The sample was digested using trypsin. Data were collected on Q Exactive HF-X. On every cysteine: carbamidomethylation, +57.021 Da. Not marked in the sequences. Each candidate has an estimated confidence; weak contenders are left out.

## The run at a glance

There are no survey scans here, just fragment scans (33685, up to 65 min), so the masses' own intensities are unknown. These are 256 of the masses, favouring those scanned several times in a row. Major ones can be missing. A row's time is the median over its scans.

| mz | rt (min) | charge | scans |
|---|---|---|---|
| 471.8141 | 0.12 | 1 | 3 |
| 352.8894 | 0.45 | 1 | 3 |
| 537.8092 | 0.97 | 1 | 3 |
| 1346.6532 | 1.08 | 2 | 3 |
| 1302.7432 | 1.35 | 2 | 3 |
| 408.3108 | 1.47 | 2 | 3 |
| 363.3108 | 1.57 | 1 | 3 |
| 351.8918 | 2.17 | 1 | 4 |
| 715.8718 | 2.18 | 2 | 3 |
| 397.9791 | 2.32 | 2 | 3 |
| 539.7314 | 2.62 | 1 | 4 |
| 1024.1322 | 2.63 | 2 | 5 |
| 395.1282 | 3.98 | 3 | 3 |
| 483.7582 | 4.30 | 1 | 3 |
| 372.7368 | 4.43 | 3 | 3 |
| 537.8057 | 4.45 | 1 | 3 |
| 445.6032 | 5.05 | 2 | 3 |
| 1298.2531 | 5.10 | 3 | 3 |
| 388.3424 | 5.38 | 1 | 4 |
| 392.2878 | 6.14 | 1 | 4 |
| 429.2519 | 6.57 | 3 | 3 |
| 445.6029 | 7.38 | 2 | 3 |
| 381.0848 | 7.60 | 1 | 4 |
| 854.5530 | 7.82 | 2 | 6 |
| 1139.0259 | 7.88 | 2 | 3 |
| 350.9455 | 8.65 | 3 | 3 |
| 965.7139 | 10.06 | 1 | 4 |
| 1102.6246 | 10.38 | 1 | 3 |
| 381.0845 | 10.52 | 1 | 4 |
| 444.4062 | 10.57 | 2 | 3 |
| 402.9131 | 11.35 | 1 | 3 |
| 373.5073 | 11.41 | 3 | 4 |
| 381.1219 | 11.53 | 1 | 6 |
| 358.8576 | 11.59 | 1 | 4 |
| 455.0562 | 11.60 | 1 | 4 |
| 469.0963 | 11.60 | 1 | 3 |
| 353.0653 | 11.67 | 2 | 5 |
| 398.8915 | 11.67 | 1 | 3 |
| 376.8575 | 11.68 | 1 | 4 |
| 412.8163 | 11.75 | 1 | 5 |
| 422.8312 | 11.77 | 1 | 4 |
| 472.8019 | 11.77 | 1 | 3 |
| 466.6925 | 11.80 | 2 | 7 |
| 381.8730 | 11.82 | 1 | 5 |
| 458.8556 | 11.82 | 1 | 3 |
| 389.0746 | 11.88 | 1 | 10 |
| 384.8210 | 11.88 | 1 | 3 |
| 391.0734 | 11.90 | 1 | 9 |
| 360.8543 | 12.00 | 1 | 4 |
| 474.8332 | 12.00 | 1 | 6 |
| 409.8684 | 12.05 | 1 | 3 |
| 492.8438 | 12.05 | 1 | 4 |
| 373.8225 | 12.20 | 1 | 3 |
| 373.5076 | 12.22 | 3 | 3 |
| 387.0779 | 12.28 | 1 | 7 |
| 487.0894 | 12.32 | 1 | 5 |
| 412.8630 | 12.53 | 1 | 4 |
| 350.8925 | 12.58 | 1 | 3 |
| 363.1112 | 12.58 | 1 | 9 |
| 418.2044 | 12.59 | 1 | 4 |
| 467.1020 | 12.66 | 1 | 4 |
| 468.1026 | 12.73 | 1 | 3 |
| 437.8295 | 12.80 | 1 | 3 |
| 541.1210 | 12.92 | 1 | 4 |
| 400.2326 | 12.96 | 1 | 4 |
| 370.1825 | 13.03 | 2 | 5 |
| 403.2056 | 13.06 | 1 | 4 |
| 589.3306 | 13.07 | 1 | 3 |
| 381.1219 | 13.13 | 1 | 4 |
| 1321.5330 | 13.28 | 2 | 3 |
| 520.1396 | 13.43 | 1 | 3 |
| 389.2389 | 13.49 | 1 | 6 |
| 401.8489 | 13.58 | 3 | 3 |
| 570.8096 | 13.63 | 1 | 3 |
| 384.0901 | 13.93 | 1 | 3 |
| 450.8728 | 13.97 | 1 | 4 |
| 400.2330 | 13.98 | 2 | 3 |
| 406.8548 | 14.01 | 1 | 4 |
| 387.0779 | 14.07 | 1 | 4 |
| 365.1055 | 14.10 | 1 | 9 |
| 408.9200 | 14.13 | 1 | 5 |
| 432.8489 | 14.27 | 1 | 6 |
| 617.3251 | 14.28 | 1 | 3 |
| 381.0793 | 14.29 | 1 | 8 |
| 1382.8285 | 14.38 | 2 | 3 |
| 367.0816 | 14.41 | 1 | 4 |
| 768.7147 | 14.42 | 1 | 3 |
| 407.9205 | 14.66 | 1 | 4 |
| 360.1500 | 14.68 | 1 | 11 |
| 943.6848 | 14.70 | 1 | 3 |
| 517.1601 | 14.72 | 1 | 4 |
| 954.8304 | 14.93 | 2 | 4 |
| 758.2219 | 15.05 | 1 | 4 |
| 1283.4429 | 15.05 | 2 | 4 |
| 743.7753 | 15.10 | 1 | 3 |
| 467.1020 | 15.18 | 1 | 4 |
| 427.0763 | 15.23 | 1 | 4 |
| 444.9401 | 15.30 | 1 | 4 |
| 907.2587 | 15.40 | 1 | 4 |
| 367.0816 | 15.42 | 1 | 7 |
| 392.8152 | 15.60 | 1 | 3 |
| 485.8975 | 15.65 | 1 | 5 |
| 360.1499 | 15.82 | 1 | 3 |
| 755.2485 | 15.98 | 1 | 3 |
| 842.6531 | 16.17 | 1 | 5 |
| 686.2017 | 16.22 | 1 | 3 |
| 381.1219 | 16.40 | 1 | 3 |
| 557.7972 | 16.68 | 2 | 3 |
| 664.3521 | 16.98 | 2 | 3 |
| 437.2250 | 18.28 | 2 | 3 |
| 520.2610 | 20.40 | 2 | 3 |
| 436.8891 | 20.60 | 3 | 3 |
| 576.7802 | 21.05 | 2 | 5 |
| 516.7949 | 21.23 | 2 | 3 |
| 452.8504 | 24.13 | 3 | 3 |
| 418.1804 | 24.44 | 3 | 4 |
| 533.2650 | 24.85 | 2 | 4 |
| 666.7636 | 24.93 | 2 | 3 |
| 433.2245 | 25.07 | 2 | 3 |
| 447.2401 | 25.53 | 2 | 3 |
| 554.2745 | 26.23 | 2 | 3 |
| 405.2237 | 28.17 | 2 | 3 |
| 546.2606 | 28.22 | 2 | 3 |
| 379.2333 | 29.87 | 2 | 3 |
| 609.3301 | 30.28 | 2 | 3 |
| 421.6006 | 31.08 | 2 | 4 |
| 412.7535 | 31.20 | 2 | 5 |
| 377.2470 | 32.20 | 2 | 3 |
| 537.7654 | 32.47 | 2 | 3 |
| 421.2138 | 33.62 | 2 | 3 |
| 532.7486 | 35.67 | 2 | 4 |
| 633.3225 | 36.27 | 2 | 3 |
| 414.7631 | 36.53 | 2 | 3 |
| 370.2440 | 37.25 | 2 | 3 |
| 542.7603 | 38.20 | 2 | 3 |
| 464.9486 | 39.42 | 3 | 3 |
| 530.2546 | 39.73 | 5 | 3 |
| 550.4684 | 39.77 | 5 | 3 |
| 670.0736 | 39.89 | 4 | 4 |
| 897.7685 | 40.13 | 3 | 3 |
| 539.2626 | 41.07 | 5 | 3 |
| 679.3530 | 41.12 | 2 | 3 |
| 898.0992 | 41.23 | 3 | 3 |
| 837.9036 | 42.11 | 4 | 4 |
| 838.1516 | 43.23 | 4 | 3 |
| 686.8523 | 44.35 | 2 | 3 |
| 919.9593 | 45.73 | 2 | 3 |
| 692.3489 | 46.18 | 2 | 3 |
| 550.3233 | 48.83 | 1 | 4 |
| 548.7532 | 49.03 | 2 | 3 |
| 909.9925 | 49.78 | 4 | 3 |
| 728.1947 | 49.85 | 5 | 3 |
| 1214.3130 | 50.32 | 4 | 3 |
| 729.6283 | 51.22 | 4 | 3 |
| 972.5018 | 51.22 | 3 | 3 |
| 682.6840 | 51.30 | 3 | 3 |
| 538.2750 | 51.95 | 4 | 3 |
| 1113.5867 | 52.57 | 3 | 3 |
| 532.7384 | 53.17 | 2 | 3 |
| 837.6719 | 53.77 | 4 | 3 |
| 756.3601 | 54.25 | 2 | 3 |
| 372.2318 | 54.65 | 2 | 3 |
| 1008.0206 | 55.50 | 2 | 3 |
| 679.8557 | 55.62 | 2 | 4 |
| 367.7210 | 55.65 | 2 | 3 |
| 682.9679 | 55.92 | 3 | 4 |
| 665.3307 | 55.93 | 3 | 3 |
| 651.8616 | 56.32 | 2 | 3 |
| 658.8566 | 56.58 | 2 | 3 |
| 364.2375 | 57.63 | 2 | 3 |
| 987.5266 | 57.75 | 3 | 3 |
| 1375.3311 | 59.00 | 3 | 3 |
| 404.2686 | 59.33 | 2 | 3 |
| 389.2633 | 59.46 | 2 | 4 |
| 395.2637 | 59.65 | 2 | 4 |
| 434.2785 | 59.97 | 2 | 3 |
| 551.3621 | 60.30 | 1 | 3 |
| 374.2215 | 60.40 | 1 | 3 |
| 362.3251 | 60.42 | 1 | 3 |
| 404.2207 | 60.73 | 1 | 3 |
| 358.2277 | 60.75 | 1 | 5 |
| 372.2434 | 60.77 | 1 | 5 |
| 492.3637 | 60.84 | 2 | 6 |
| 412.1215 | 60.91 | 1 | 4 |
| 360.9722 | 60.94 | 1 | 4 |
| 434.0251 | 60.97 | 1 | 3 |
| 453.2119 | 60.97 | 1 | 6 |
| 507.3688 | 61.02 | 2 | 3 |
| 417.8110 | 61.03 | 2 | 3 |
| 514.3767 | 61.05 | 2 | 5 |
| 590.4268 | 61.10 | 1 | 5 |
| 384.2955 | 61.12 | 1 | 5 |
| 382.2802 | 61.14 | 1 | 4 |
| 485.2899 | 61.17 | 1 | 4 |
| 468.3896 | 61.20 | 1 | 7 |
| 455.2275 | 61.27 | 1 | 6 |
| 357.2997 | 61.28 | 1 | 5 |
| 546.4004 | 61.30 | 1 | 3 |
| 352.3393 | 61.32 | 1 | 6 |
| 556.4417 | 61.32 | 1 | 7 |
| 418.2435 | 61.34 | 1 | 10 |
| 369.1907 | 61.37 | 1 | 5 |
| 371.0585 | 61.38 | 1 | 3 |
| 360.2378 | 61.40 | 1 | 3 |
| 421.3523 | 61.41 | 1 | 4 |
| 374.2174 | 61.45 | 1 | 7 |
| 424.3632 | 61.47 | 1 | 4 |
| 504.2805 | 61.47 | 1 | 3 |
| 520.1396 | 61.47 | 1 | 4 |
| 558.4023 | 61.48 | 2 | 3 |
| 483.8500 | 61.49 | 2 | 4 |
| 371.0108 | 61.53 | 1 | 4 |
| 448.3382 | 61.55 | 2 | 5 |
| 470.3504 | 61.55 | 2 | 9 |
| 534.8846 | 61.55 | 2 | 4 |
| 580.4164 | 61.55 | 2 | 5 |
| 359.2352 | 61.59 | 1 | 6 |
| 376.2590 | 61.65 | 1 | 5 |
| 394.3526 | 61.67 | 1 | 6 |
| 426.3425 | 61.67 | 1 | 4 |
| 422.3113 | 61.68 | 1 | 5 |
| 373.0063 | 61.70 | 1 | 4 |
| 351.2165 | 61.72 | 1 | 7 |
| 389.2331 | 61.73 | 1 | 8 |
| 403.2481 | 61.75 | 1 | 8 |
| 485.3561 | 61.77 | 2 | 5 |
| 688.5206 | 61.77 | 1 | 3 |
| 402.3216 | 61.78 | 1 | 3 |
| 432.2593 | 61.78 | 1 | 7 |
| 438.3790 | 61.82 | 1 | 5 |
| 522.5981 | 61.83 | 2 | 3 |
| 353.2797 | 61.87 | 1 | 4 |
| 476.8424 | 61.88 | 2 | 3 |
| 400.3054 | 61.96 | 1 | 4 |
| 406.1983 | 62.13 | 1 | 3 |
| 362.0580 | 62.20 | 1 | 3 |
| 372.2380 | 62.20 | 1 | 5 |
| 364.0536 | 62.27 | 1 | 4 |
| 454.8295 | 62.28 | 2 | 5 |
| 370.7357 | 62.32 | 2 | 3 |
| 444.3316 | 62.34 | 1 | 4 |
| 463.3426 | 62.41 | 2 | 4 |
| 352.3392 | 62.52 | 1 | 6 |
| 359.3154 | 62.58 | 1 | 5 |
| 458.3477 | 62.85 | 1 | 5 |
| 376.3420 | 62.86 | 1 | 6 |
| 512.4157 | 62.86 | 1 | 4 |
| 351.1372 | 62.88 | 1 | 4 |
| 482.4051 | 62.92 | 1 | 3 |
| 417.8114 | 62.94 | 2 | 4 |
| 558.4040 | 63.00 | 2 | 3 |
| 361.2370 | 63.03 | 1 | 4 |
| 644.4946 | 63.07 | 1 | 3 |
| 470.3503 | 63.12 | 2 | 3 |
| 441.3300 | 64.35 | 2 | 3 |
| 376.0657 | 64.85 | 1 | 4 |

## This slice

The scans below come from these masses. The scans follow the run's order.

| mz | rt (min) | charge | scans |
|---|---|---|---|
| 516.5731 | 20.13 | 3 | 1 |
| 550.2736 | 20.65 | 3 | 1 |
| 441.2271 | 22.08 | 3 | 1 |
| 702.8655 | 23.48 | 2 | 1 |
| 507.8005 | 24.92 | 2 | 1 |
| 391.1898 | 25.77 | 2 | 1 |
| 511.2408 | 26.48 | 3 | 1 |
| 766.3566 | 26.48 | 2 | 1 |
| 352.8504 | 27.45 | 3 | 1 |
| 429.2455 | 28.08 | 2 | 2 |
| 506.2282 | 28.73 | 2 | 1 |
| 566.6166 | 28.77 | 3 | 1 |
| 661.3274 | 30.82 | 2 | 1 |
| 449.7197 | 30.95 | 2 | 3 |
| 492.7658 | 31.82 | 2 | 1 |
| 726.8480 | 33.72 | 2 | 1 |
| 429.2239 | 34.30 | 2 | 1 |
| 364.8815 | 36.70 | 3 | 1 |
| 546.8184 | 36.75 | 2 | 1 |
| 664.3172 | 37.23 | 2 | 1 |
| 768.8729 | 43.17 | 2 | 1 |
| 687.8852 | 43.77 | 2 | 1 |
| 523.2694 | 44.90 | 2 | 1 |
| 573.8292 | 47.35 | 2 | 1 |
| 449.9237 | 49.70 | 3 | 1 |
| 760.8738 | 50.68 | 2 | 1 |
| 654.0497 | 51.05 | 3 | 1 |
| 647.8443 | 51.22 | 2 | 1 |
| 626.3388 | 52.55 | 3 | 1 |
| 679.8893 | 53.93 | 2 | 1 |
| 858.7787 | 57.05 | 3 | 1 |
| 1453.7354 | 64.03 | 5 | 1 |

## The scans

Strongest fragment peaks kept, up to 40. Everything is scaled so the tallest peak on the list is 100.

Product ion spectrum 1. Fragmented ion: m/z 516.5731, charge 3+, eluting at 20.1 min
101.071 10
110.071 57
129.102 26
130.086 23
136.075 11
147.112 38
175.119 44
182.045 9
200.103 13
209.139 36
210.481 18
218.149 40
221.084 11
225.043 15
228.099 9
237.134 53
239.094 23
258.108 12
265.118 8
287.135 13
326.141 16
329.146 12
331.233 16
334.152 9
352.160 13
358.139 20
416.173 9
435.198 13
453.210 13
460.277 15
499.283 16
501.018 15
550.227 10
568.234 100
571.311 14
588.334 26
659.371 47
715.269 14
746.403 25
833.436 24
Labelled peaks:
mz,ion
101.071,imm(Q)
110.071,imm(H)
129.102,y1-18
130.086,y1-17
147.112,y1
200.103,int(AQ)
209.139,a2
218.149,y2
237.134,b2
258.108,int(QE)
287.135,int(SAQ)
329.146,int(AQE)
331.233,y3
334.152,b3-18
352.160,b3
358.139,b6^2
435.198,b4-18
453.210,b4
460.277,y4
550.227,b5-18
568.234,b5
571.311,y5-17
588.334,y5
659.371,y6
715.269,b6
746.403,y7
833.436,y8
Rank 1: HVDTDM[Oxidation]SSAQEIAK (99%)

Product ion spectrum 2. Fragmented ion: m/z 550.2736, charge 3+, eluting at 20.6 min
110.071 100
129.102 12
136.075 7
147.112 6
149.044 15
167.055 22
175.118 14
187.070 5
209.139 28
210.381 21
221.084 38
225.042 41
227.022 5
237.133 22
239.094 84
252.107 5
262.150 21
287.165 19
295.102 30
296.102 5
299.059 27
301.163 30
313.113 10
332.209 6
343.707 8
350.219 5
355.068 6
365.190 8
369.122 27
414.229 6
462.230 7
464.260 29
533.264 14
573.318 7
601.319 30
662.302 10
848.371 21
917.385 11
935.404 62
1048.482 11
Labelled peaks:
mz,ion
110.071,imm(H)
175.118,y1
187.070,int(GE)
209.139,a2
237.133,b2
252.107,int(NH)
262.150,y2
301.163,b5^2
332.209,b3-18
350.219,b3
365.190,int(INH)
462.230,y4
464.260,b4
533.264,y5
601.319,b5
662.302,y6
848.371,y8
917.385,y9-18
935.404,y9
1048.482,y10
Rank 1: HVINHLSGEEAAESR (99%)

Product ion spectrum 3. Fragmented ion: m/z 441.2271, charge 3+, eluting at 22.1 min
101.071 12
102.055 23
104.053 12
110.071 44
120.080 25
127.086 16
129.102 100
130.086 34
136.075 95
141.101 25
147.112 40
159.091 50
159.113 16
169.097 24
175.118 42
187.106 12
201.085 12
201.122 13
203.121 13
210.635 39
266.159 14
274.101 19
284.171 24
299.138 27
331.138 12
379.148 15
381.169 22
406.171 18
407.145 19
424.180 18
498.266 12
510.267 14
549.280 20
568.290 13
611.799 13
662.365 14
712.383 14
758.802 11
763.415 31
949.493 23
Labelled peaks:
mz,ion
101.071,imm(Q)
102.055,imm(E)
110.071,imm(H)
129.102,y1-18
130.086,y1-17
147.112,y1
159.091,imm(W)
159.113,a2
169.097,b2-18
187.106,b2
266.159,y2-18
274.101,int(SGE)
284.171,y2
549.280,y4
568.290,y9^2
611.799,y10^2
662.365,y5
763.415,y6
949.493,y7
Rank 1: VSGEWTIQHHK (99%)

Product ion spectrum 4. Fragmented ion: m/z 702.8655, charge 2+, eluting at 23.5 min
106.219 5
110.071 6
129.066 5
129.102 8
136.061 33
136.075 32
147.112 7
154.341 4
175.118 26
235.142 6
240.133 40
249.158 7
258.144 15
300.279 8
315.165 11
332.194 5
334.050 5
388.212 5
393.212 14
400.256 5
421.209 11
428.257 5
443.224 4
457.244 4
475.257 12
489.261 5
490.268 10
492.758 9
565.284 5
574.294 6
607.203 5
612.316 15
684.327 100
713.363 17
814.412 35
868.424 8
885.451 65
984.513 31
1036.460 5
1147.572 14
Labelled peaks:
mz,ion
110.071,imm(H)
136.075,imm(Y)
175.118,y1
240.133,b3-18
258.144,b3
393.212,a4
421.209,b4
443.224,y8^2
457.244,y4-18
475.257,y4
492.758,y9^2
565.284,y10-18^2
574.294,y10^2
612.316,y5
713.363,y6
814.412,y7
868.424,y8-17
885.451,y8
984.513,y9
1147.572,y10
Rank 1: GSLYVATTHTQAR (99%)

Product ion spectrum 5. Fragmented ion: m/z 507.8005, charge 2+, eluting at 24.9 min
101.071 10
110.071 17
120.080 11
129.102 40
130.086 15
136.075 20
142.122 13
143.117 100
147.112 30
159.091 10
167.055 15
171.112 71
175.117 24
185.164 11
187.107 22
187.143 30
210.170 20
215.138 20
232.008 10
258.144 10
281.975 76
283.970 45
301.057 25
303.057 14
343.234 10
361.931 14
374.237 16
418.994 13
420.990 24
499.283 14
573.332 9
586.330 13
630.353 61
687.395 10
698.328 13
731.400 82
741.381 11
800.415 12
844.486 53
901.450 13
Labelled peaks:
mz,ion
101.071,imm(Q)
129.102,y1-18
130.086,y1-17
143.117,a2
147.112,y1
171.112,b2
187.143,int(LT-28)
215.138,int(LT)
374.237,y4
499.283,parent-17^2
573.332,y6
630.353,y7
731.400,y8
844.486,y9
Rank 1: AVLTGAQAGVK (99%)

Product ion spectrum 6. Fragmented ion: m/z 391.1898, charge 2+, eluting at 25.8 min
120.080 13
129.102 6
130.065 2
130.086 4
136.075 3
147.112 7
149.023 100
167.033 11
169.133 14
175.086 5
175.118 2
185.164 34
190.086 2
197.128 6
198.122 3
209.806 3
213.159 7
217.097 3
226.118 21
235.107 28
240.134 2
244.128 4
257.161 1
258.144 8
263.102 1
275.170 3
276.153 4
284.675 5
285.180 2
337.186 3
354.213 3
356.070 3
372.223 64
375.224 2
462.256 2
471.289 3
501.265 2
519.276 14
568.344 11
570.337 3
Labelled peaks:
mz,ion
120.080,imm(F)
129.102,y1-18
130.086,y1-17
147.112,y1
226.118,int(GSV-18)
235.107,a2
244.128,int(GSV)
258.144,y2-18
263.102,b2
276.153,y2
375.224,y3
462.256,y4
501.265,y5-18
519.276,y5
Rank 1: DFGSVEK (99%)

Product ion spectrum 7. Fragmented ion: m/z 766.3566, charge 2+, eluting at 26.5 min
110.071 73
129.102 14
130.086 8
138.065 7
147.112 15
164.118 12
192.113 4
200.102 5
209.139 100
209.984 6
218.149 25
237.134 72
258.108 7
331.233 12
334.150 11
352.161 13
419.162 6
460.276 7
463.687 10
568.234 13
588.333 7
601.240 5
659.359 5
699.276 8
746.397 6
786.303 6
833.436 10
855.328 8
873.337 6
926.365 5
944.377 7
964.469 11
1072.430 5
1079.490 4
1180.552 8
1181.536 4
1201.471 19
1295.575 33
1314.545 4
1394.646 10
Relative to scan 1, the neutral mass is about 16.00 Da lighter. The peaks in common include that scan's y1, y2, y3, y4, y5, y6, y7 and y8. Moved by the same mass: that scan's b6 to 699.276.
Labelled peaks:
mz,ion
110.071,imm(H)
129.102,y1-18
130.086,y1-17
147.112,y1
200.102,int(AQ)
209.139,a2
218.149,y2
237.134,b2
258.108,int(QE)
331.233,y3
334.150,b3-18
352.161,b3
460.276,y4
463.687,b9-18^2
568.234,b5
588.333,y5
601.240,b11^2
659.359,y6
699.276,b6
746.397,y7
786.303,b7
833.436,y8
855.328,b8-18
873.337,b8
926.365,b9-18
944.377,b9
964.469,y9
1072.430,b10
1079.490,y10
1180.552,y11
1201.471,b11
1295.575,y12
1314.545,b12
1394.646,y13
Rank 1: HVDTDMSSAQEIAK (99%)

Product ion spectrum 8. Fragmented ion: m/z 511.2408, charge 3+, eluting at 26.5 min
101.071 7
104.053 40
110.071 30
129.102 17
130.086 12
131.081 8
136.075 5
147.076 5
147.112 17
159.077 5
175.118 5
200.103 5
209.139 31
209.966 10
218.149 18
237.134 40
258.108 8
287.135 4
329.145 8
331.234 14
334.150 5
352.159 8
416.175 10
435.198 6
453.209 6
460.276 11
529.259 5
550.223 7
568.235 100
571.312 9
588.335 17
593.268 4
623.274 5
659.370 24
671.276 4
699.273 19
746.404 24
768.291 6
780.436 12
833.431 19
Same neutral mass as scan 7, in a different charge state and at about the same time. Recurring here: that scan's y1, y2, y3, y4, y5, y6, y7 and y8.
Labelled peaks:
mz,ion
101.071,imm(Q)
104.053,imm(M)
110.071,imm(H)
129.102,y1-18
130.086,y1-17
131.081,int(SA-28)
147.112,y1
159.077,int(SA)
200.103,int(AQ)
209.139,a2
218.149,y2
237.134,b2
258.108,int(QE)
287.135,int(SAQ)
329.145,int(AQE)
331.234,y3
334.150,b3-18
352.159,b3
416.175,int(SAQE)
435.198,b4-18
453.209,b4
460.276,y4
550.223,b5-18
568.235,b5
571.312,y5-17
588.335,y5
659.370,y6
671.276,a6
699.273,b6
746.404,y7
768.291,b7-18
833.431,y8
Rank 1: HVDTDMSSAQEIAK (99%)

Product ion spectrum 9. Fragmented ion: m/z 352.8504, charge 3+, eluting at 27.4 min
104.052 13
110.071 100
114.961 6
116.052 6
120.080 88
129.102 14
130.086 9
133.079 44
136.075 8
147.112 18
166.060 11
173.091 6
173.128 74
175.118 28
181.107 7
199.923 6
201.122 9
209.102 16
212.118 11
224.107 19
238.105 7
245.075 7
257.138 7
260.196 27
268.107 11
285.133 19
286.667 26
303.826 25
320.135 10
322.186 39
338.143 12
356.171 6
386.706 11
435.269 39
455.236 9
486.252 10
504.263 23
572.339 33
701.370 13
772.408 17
Labelled peaks:
mz,ion
110.071,imm(H)
120.080,imm(F)
175.118,y1
181.107,int(HA-28)
209.102,int(HA)
257.138,a2
285.133,b2
286.667,y4^2
303.826,y7^3
320.135,int(HAE-18)
322.186,y2
338.143,int(HAE)
356.171,b3
386.706,y6^2
435.269,y3
455.236,y7^2
701.370,y5
772.408,y6
Rank 1: FHAEHLFR (99%)

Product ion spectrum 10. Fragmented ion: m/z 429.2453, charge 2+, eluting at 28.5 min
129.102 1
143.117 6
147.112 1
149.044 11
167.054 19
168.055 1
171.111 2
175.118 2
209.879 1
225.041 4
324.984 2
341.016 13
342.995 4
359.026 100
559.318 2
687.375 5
Labelled peaks:
mz,ion
143.117,a2
171.111,b2
175.118,y1
559.318,y5
687.375,y7
Rank 1: GIGAAIAER (90%)

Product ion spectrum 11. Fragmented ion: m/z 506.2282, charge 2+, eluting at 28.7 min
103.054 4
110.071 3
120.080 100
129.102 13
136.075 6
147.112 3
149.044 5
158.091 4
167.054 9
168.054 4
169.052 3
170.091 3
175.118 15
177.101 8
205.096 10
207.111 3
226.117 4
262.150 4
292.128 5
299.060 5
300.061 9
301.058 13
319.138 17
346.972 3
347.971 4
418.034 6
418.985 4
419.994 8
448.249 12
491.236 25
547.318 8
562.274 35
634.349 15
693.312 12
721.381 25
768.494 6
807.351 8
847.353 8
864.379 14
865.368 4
Labelled peaks:
mz,ion
120.080,imm(F)
158.091,y1-17
175.118,y1
177.101,a2
205.096,b2
319.138,b3
491.236,y4
562.274,y5
693.312,y6
807.351,y7
847.353,y8-17
864.379,y8
Rank 1: FGNMAGQMR (99%)

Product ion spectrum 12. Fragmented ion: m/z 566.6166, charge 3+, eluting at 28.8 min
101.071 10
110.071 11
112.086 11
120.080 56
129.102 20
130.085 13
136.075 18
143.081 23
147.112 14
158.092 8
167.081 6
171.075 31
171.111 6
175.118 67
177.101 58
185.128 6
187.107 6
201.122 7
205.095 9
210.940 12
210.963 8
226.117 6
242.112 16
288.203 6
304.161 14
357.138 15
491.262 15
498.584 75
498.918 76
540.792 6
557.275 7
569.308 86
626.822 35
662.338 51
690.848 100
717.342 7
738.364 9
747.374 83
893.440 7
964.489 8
Labelled peaks: no ion series assigned
Rank 1: unidentified

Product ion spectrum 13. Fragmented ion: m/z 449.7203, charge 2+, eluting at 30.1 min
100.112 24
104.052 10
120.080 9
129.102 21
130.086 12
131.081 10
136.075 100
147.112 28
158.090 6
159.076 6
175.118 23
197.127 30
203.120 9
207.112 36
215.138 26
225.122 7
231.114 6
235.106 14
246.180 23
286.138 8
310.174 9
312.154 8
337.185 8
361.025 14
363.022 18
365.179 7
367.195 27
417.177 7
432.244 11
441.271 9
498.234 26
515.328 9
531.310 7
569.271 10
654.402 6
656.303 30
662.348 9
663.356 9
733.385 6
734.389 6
Labelled peaks:
mz,ion
104.052,imm(M)
129.102,y1-18
130.086,y1-17
131.081,int(SA-28)
136.075,imm(Y)
147.112,y1
159.076,int(SA)
215.138,a2
225.122,b2-18
310.174,y2
312.154,b3-18
367.195,y3
498.234,y4
569.271,y5
656.303,y6
Rank 1: ELSAMGYK (99%)
Probable second peptide in the scan: YAMVADVK, 2+, precursor 448.73. Ions: b2 235.106, y2 246.180, y4 432.244, y5 531.310, y6 662.348, y7 733.385

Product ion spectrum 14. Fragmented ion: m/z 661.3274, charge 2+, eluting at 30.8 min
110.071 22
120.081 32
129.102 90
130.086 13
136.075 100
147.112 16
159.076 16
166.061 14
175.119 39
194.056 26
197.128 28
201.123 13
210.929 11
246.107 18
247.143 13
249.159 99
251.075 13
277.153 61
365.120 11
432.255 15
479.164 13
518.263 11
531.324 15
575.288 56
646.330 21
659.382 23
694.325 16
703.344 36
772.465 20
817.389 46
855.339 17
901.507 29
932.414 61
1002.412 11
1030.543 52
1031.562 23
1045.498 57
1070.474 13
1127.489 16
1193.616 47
Labelled peaks:
mz,ion
136.075,imm(Y)
159.076,int(GT)
175.119,y1
249.159,a2
277.153,b2
518.263,y5
575.288,y6
646.330,y7
703.344,y8
817.389,y9
932.414,y10
1045.498,y11
Rank 1: YLLDNGAGGTGQR (99%)

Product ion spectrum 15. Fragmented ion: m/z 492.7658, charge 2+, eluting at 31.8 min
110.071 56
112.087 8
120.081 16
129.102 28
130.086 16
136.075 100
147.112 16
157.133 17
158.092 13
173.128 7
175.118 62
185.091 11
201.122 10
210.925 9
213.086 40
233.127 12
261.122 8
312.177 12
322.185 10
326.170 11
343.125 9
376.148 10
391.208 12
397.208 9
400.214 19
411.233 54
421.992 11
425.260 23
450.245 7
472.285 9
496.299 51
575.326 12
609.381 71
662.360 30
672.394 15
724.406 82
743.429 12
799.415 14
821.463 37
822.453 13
Labelled peaks:
mz,ion
110.071,imm(H)
112.087,imm(R-17)
136.075,imm(Y)
158.092,y1-17
175.118,y1
185.091,int(PD-28)
213.086,int(PD)
233.127,a2
261.122,b2
312.177,y2
322.185,int(ALH)
326.170,int(PDL)
376.148,b3
397.208,int(PDLA)
411.233,y7^2
425.260,y3
496.299,y4
609.381,y5
724.406,y6
821.463,y7
Rank 1: YPDLALHR (99%)

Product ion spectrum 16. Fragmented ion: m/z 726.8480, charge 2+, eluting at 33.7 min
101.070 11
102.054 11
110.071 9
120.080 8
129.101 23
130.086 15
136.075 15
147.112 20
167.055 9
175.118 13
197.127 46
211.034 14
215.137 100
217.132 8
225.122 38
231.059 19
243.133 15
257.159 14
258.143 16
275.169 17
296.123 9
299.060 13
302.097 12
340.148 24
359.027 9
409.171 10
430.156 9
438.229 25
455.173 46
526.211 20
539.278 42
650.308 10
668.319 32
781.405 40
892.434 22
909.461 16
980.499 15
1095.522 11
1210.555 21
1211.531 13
Labelled peaks:
mz,ion
101.070,imm(Q)
102.054,a1
129.101,y1-18
130.086,y1-17
136.075,imm(Y)
147.112,y1
215.137,a2
225.122,b2-18
231.059,int(DD)
243.133,b2
257.159,y2-18
258.143,y2-17
275.169,y2
302.097,int(DDA)
340.148,b3-18
430.156,int(DDAQ)
438.229,y3
455.173,b4-18
526.211,b5-18
539.278,y4
650.308,y5-18
668.319,y5
781.405,y6
892.434,y7-17
909.461,y7
980.499,y8
1095.522,y9
1210.555,y10
Rank 1: ELDDAQLETYQK (99%)

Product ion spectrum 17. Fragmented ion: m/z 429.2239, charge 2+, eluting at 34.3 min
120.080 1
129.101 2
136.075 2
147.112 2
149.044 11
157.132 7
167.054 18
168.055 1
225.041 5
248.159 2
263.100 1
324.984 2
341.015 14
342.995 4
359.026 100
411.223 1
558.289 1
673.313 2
Labelled peaks:
mz,ion
120.080,imm(F)
129.101,y1-18
136.075,imm(Y)
147.112,y1
157.132,a2
248.159,y2
411.223,y3
558.289,y4
673.313,y5
Rank 1: AIDFYTK (90%)

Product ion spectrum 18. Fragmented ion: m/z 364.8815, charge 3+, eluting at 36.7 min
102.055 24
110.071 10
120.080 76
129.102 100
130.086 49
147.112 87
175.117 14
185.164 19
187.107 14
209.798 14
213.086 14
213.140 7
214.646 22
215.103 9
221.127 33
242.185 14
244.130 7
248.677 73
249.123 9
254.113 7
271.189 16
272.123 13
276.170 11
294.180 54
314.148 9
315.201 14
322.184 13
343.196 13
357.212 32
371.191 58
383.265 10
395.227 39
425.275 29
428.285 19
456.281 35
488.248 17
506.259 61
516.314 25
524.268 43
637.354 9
Labelled peaks:
mz,ion
102.055,imm(E)
120.080,imm(F)
129.102,y1-18
130.086,y1-17
147.112,y1
187.107,int(DV-28)
215.103,int(DV)
221.127,int(TF-28)
242.185,b2
244.130,int(KD)
249.123,int(TF)
276.170,y2-18
294.180,y2
343.196,int(KDV)
357.212,b3
395.227,y3
428.285,a4
456.281,b4
506.259,y4-18
524.268,y4
637.354,y5
Rank 1: LKDVLETFK (99%)

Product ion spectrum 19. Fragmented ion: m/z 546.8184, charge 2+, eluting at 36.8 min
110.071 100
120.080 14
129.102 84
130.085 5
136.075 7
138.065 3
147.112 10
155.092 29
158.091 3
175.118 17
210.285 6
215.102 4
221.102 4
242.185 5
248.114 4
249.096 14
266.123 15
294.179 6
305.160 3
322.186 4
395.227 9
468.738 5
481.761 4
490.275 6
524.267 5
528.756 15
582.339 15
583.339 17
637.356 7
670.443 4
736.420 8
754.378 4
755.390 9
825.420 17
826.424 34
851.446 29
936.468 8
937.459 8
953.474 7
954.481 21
Same neutral mass as scan 18, in a different charge state and at about the same time. The peaks in common include scan 18's b2, y1, y2, y3, y4 and y5.
Labelled peaks:
mz,ion
120.080,imm(F)
129.102,y1-18
130.085,y1-17
147.112,y1
242.185,b2
294.179,y2
395.227,y3
481.761,y8-17^2
490.275,y8^2
524.267,y4
637.356,y5
736.420,y6
851.446,y7
Rank 1: LKDVLETFK (99%)

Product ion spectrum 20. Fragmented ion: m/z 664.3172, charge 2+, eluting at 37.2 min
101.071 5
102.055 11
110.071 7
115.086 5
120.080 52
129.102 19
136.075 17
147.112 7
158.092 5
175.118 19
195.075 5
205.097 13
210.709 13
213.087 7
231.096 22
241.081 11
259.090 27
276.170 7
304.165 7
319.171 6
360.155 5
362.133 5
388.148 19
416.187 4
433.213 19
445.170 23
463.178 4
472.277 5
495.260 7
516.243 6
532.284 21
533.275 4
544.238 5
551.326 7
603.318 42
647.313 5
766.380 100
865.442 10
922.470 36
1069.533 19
Labelled peaks:
mz,ion
102.055,a1
120.080,imm(F)
136.075,imm(Y)
158.092,y1-17
175.118,y1
205.097,int(FG)
231.096,a2
241.081,b2-18
259.090,b2
304.165,int(FGV)
319.171,y3
388.148,b3-18
416.187,y4-17
433.213,y4
445.170,b4-18
463.178,b4
532.284,y5
544.238,b5-18
603.318,y6
766.380,y7
865.442,y8
922.470,y9
1069.533,y10
Rank 1: EEFGVYAVNSGR (99%)

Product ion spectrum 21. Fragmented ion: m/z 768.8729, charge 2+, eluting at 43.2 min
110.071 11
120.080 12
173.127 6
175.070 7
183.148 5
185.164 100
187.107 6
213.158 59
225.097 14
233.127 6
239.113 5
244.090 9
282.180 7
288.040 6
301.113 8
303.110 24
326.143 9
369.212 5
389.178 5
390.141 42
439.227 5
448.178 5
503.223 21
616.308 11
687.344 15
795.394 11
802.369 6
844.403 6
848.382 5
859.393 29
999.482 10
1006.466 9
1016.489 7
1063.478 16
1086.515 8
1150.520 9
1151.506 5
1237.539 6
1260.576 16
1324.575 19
Labelled peaks:
mz,ion
110.071,imm(H)
120.080,imm(F)
175.070,int(SS)
185.164,a2
187.107,int(VS)
213.158,b2
225.097,int(SH)
239.113,y2-64
244.090,int(GDA)
282.180,b3-18
303.110,y2
326.143,y3-64
369.212,b4-18
390.141,y3
439.227,y4-64
503.223,y4
616.308,y5
687.344,y6
795.394,y8-64
802.369,y7
859.393,y8
999.482,y10-64
1006.466,y9
1016.489,b11-18
1063.478,y10
1086.515,y11-64
1150.520,y11
1237.539,y12
1260.576,y13-64
1324.575,y13
Rank 1: LVSSSGFGDALISHM[Oxidation] (99%)

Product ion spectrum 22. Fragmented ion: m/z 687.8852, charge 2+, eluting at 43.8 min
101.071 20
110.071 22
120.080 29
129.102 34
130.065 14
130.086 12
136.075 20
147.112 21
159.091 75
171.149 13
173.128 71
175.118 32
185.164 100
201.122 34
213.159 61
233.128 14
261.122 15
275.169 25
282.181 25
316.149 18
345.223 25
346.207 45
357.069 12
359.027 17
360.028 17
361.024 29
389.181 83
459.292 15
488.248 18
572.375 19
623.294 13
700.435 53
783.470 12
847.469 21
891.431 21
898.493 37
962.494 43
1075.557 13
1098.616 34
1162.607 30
Labelled peaks:
mz,ion
129.102,y1-18
130.086,y1-17
147.112,y1
185.164,a2
201.122,y2-17
213.159,b2
275.169,y3
282.181,b3-18
316.149,int(SLD)
346.207,y4
389.181,int(M[Oxidation]GAL)
459.292,y5
572.375,y6
700.435,y8
783.470,y9-64
847.469,y9
898.493,y10-64
962.494,y10
1098.616,y12-64
1162.607,y12
Rank 1: VLSLDM[Oxidation]GALIAGAK (99%)

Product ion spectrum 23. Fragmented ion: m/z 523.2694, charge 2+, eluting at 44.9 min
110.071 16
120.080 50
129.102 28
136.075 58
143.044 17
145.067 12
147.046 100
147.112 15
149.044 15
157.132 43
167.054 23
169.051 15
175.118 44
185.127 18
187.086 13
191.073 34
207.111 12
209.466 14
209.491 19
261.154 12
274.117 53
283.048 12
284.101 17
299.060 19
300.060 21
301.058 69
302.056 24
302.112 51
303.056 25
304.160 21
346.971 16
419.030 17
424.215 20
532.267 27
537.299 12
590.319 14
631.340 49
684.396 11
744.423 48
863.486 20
Labelled peaks:
mz,ion
175.118,y1
274.117,a2
284.101,b2-18
302.112,b2
304.160,y2
532.267,y4
631.340,y5
744.423,y6
Rank 1: DWLVVEER (99%)

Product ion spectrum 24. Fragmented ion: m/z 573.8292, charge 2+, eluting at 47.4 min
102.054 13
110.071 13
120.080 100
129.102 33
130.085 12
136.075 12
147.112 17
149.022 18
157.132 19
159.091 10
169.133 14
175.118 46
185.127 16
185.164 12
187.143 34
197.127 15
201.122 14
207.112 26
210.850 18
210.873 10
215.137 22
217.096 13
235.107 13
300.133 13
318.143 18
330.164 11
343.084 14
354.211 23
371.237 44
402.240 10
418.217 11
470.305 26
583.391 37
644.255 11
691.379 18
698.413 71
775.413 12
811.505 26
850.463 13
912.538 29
Labelled peaks:
mz,ion
120.080,imm(F)
169.133,int(VP-28)
175.118,y1
187.143,int(TL-28)
197.127,int(VP)
207.112,a2
215.137,int(TL)
217.096,b2-18
235.107,b2
318.143,b3-18
330.164,int(TLD)
354.211,y3-17
371.237,y3
470.305,y4
583.391,y5
698.413,y6
811.505,y7
912.538,y8
Rank 1: FSTLDLVPVR (99%)

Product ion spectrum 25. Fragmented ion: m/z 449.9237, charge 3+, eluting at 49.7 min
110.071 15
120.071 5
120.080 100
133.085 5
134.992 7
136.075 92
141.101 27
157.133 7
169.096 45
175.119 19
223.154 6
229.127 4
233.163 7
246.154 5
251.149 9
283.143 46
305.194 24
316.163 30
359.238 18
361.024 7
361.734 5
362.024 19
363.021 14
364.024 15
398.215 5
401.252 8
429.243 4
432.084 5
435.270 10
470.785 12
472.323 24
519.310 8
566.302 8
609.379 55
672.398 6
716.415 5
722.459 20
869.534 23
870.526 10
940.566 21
Labelled peaks:
mz,ion
110.071,imm(H)
120.080,imm(F)
136.075,imm(Y)
141.101,int(PA-28)
169.096,int(PA)
175.119,y1
223.154,int(IH-28)
229.127,y2-17
246.154,y2
251.149,int(IH)
283.143,a2
305.194,y5^2
316.163,int(PAF)
359.238,y3
361.734,y6^2
398.215,int(FIH)
435.270,y7^2
470.785,y8^2
472.323,y4
519.310,y9^2
566.302,int(PAFIH)
609.379,y5
722.459,y6
869.534,y7
940.566,y8
Rank 1: FYPAFIHILAR (99%)

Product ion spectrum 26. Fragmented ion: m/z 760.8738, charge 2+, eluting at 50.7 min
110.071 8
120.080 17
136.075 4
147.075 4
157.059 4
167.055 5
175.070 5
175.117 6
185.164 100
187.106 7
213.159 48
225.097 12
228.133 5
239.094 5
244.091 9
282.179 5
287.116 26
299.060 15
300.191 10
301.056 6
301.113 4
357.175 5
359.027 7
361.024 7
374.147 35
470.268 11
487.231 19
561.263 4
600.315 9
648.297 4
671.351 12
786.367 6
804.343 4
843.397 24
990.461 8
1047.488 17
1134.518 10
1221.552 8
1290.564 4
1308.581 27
Relative to scan 21, the neutral mass is about 16.00 Da lighter. Recurring here: scan 21's b2. Moved by the same mass: scan 21's y2 to 287.116, y3 to 374.147, y4 to 487.231, y5 to 600.315, y6 to 671.351.
Labelled peaks:
mz,ion
110.071,imm(H)
120.080,imm(F)
147.075,int(SS-28)
157.059,int(SS-18)
175.070,int(SS)
185.164,a2
187.106,int(VS)
213.159,b2
225.097,int(SH)
244.091,int(GDA)
282.179,b3-18
287.116,y2
300.191,b3
357.175,int(GDAL)
374.147,y3
487.231,y4
600.315,y5
671.351,y6
843.397,y8
990.461,y9
1047.488,y10
1134.518,y11
1221.552,y12
1290.564,y13-18
1308.581,y13
Rank 1: LVSSSGFGDALISHM (99%)

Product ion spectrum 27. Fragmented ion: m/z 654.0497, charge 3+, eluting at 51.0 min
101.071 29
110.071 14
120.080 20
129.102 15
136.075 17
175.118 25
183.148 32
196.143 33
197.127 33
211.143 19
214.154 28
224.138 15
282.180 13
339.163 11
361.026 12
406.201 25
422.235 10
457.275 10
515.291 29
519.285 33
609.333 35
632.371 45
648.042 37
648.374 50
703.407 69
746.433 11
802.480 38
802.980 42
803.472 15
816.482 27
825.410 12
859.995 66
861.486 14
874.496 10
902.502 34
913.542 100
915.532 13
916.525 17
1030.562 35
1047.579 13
Labelled peaks:
mz,ion
101.071,a1
175.118,y1
183.148,int(PL-28)
197.127,int(PV)
211.143,int(PL)
214.154,a2
224.138,b2-18
282.180,int(PLA)
339.163,b3-18
406.201,y4
422.235,int(PPVQ)
457.275,y9^2
515.291,b9-18^2
519.285,y5
609.333,b5-17
632.371,y6
648.042,parent-18^3
648.374,parent-17^3
703.407,y7
802.480,y15^2
802.980,y15^2 13C
816.482,y8
859.995,y16^2
902.502,b8-17
913.542,y9
916.525,y17^2
1030.562,b9-17
1047.579,b9
Rank 1: QLDIRPPVQPLALLSGSR (99%)

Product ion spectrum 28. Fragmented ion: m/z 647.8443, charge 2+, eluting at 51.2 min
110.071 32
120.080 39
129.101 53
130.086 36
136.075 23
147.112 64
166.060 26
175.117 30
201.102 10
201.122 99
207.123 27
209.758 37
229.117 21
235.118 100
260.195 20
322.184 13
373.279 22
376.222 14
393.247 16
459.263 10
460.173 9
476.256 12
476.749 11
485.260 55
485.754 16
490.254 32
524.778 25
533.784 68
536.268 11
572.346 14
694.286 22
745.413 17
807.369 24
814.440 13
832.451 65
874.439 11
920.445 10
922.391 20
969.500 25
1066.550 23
Labelled peaks:
mz,ion
110.071,imm(H)
129.101,y1-18
130.086,y1-17
147.112,y1
201.122,a2
207.123,int(PH-28)
229.117,b2
235.118,int(PH)
260.195,y2
373.279,y3
476.256,y8-18^2
476.749,y8-17^2
485.260,y8^2
524.778,y9-18^2
533.784,y9^2
694.286,int(PHSWAD)
745.413,y6
807.369,b7
814.440,y7-18
832.451,y7
922.391,b8
969.500,y8
1066.550,y9
Rank 1: DIPHSWADLLK (99%)

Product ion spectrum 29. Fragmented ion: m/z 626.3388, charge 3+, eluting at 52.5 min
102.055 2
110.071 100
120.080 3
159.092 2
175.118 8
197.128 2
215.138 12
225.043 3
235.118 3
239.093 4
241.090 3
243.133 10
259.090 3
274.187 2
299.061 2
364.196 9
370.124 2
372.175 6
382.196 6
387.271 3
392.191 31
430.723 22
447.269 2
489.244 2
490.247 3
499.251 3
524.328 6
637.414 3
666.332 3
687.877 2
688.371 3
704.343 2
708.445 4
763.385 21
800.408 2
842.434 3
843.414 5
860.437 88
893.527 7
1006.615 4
Labelled peaks:
mz,ion
102.055,imm(E)
110.071,imm(H)
175.118,y1
215.138,a2
243.133,b2
259.090,int(EE)
274.187,y2
372.175,b3
387.271,y3
447.269,y8^2
524.328,y4
637.414,y5
687.877,y12-18^2
688.371,y12-17^2
708.445,y6
893.527,y8
1006.615,y9
Rank 1: LEELQEELGQALHIVR (90%)

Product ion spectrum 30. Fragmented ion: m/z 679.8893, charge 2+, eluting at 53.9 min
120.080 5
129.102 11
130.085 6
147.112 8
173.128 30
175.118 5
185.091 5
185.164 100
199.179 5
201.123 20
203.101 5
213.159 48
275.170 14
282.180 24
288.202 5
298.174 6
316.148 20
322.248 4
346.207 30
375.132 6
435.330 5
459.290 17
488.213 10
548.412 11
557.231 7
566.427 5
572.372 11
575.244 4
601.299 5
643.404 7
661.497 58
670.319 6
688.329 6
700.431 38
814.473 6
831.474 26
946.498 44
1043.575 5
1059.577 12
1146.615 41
Against scan 22, the neutral mass is about 15.99 Da lighter. Shared peaks include scan 22's b2, y1, y3, y4, y5, y6 and y8. Shifted by that mass: scan 22's y9 to 831.474, y10 to 946.498, y12 to 1146.615.
Labelled peaks:
mz,ion
129.102,y1-18
130.085,y1-17
147.112,y1
185.164,a2
201.123,y2-17
213.159,b2
275.170,y3
282.180,b3-18
316.148,int(SLD)
346.207,y4
375.132,int(DMGA)
459.290,y5
572.372,y6
643.404,y7
700.431,y8
831.474,y9
946.498,y10
1059.577,y11
1146.615,y12
Rank 1: VLSLDMGALIAGAK (99%)

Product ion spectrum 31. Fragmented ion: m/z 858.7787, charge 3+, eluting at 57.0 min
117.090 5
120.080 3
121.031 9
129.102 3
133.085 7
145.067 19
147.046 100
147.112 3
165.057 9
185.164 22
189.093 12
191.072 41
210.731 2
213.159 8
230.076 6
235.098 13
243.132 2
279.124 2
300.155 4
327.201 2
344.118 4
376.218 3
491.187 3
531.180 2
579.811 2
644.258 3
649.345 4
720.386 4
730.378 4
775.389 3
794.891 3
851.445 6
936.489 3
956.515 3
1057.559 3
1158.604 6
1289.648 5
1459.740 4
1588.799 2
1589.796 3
Labelled peaks: no ion series assigned
Rank 1: unidentified

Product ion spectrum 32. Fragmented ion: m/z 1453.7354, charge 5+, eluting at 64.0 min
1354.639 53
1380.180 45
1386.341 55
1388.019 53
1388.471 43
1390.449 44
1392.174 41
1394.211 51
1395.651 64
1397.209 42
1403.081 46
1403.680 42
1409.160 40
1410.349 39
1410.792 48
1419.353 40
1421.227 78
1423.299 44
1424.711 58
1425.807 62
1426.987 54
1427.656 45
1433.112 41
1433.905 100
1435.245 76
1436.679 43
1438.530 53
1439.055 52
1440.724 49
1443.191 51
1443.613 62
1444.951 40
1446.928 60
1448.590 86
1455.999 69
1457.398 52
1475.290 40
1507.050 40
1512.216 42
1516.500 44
Labelled peaks: no ion series assigned
Rank 1: no reliable match

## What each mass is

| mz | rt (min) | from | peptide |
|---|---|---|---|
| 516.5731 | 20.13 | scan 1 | HVDTDM[Oxidation]SSAQEIAK |
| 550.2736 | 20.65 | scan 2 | HVINHLSGEEAAESR |
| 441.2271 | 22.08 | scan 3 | VSGEWTIQHHK |
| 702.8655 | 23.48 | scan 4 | GSLYVATTHTQAR |
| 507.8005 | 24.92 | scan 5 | AVLTGAQAGVK |
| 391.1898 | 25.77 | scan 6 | DFGSVEK |
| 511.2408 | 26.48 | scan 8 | HVDTDMSSAQEIAK |
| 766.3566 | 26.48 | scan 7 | HVDTDMSSAQEIAK |
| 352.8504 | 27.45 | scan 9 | FHAEHLFR |
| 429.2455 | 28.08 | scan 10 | GIGAAIAER |
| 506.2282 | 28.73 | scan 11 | FGNMAGQMR |
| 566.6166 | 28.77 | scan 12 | unlabelled |
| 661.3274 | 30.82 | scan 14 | YLLDNGAGGTGQR |
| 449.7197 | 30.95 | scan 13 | ELSAMGYK |
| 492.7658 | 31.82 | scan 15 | YPDLALHR |
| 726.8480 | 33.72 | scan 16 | ELDDAQLETYQK |
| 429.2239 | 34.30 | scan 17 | AIDFYTK |
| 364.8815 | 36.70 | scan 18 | LKDVLETFK |
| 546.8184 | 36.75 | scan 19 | LKDVLETFK |
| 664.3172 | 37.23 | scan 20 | EEFGVYAVNSGR |
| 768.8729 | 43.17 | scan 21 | LVSSSGFGDALISHM[Oxidation] |
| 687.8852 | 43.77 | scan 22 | VLSLDM[Oxidation]GALIAGAK |
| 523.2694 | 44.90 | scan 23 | DWLVVEER |
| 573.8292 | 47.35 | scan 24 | FSTLDLVPVR |
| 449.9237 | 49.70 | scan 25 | FYPAFIHILAR |
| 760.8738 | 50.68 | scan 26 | LVSSSGFGDALISHM |
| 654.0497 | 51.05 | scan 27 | QLDIRPPVQPLALLSGSR |
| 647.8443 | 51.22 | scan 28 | DIPHSWADLLK |
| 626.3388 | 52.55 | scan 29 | LEELQEELGQALHIVR |
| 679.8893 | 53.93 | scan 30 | VLSLDMGALIAGAK |
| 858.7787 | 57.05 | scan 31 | unlabelled |
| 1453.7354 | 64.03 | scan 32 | unlabelled |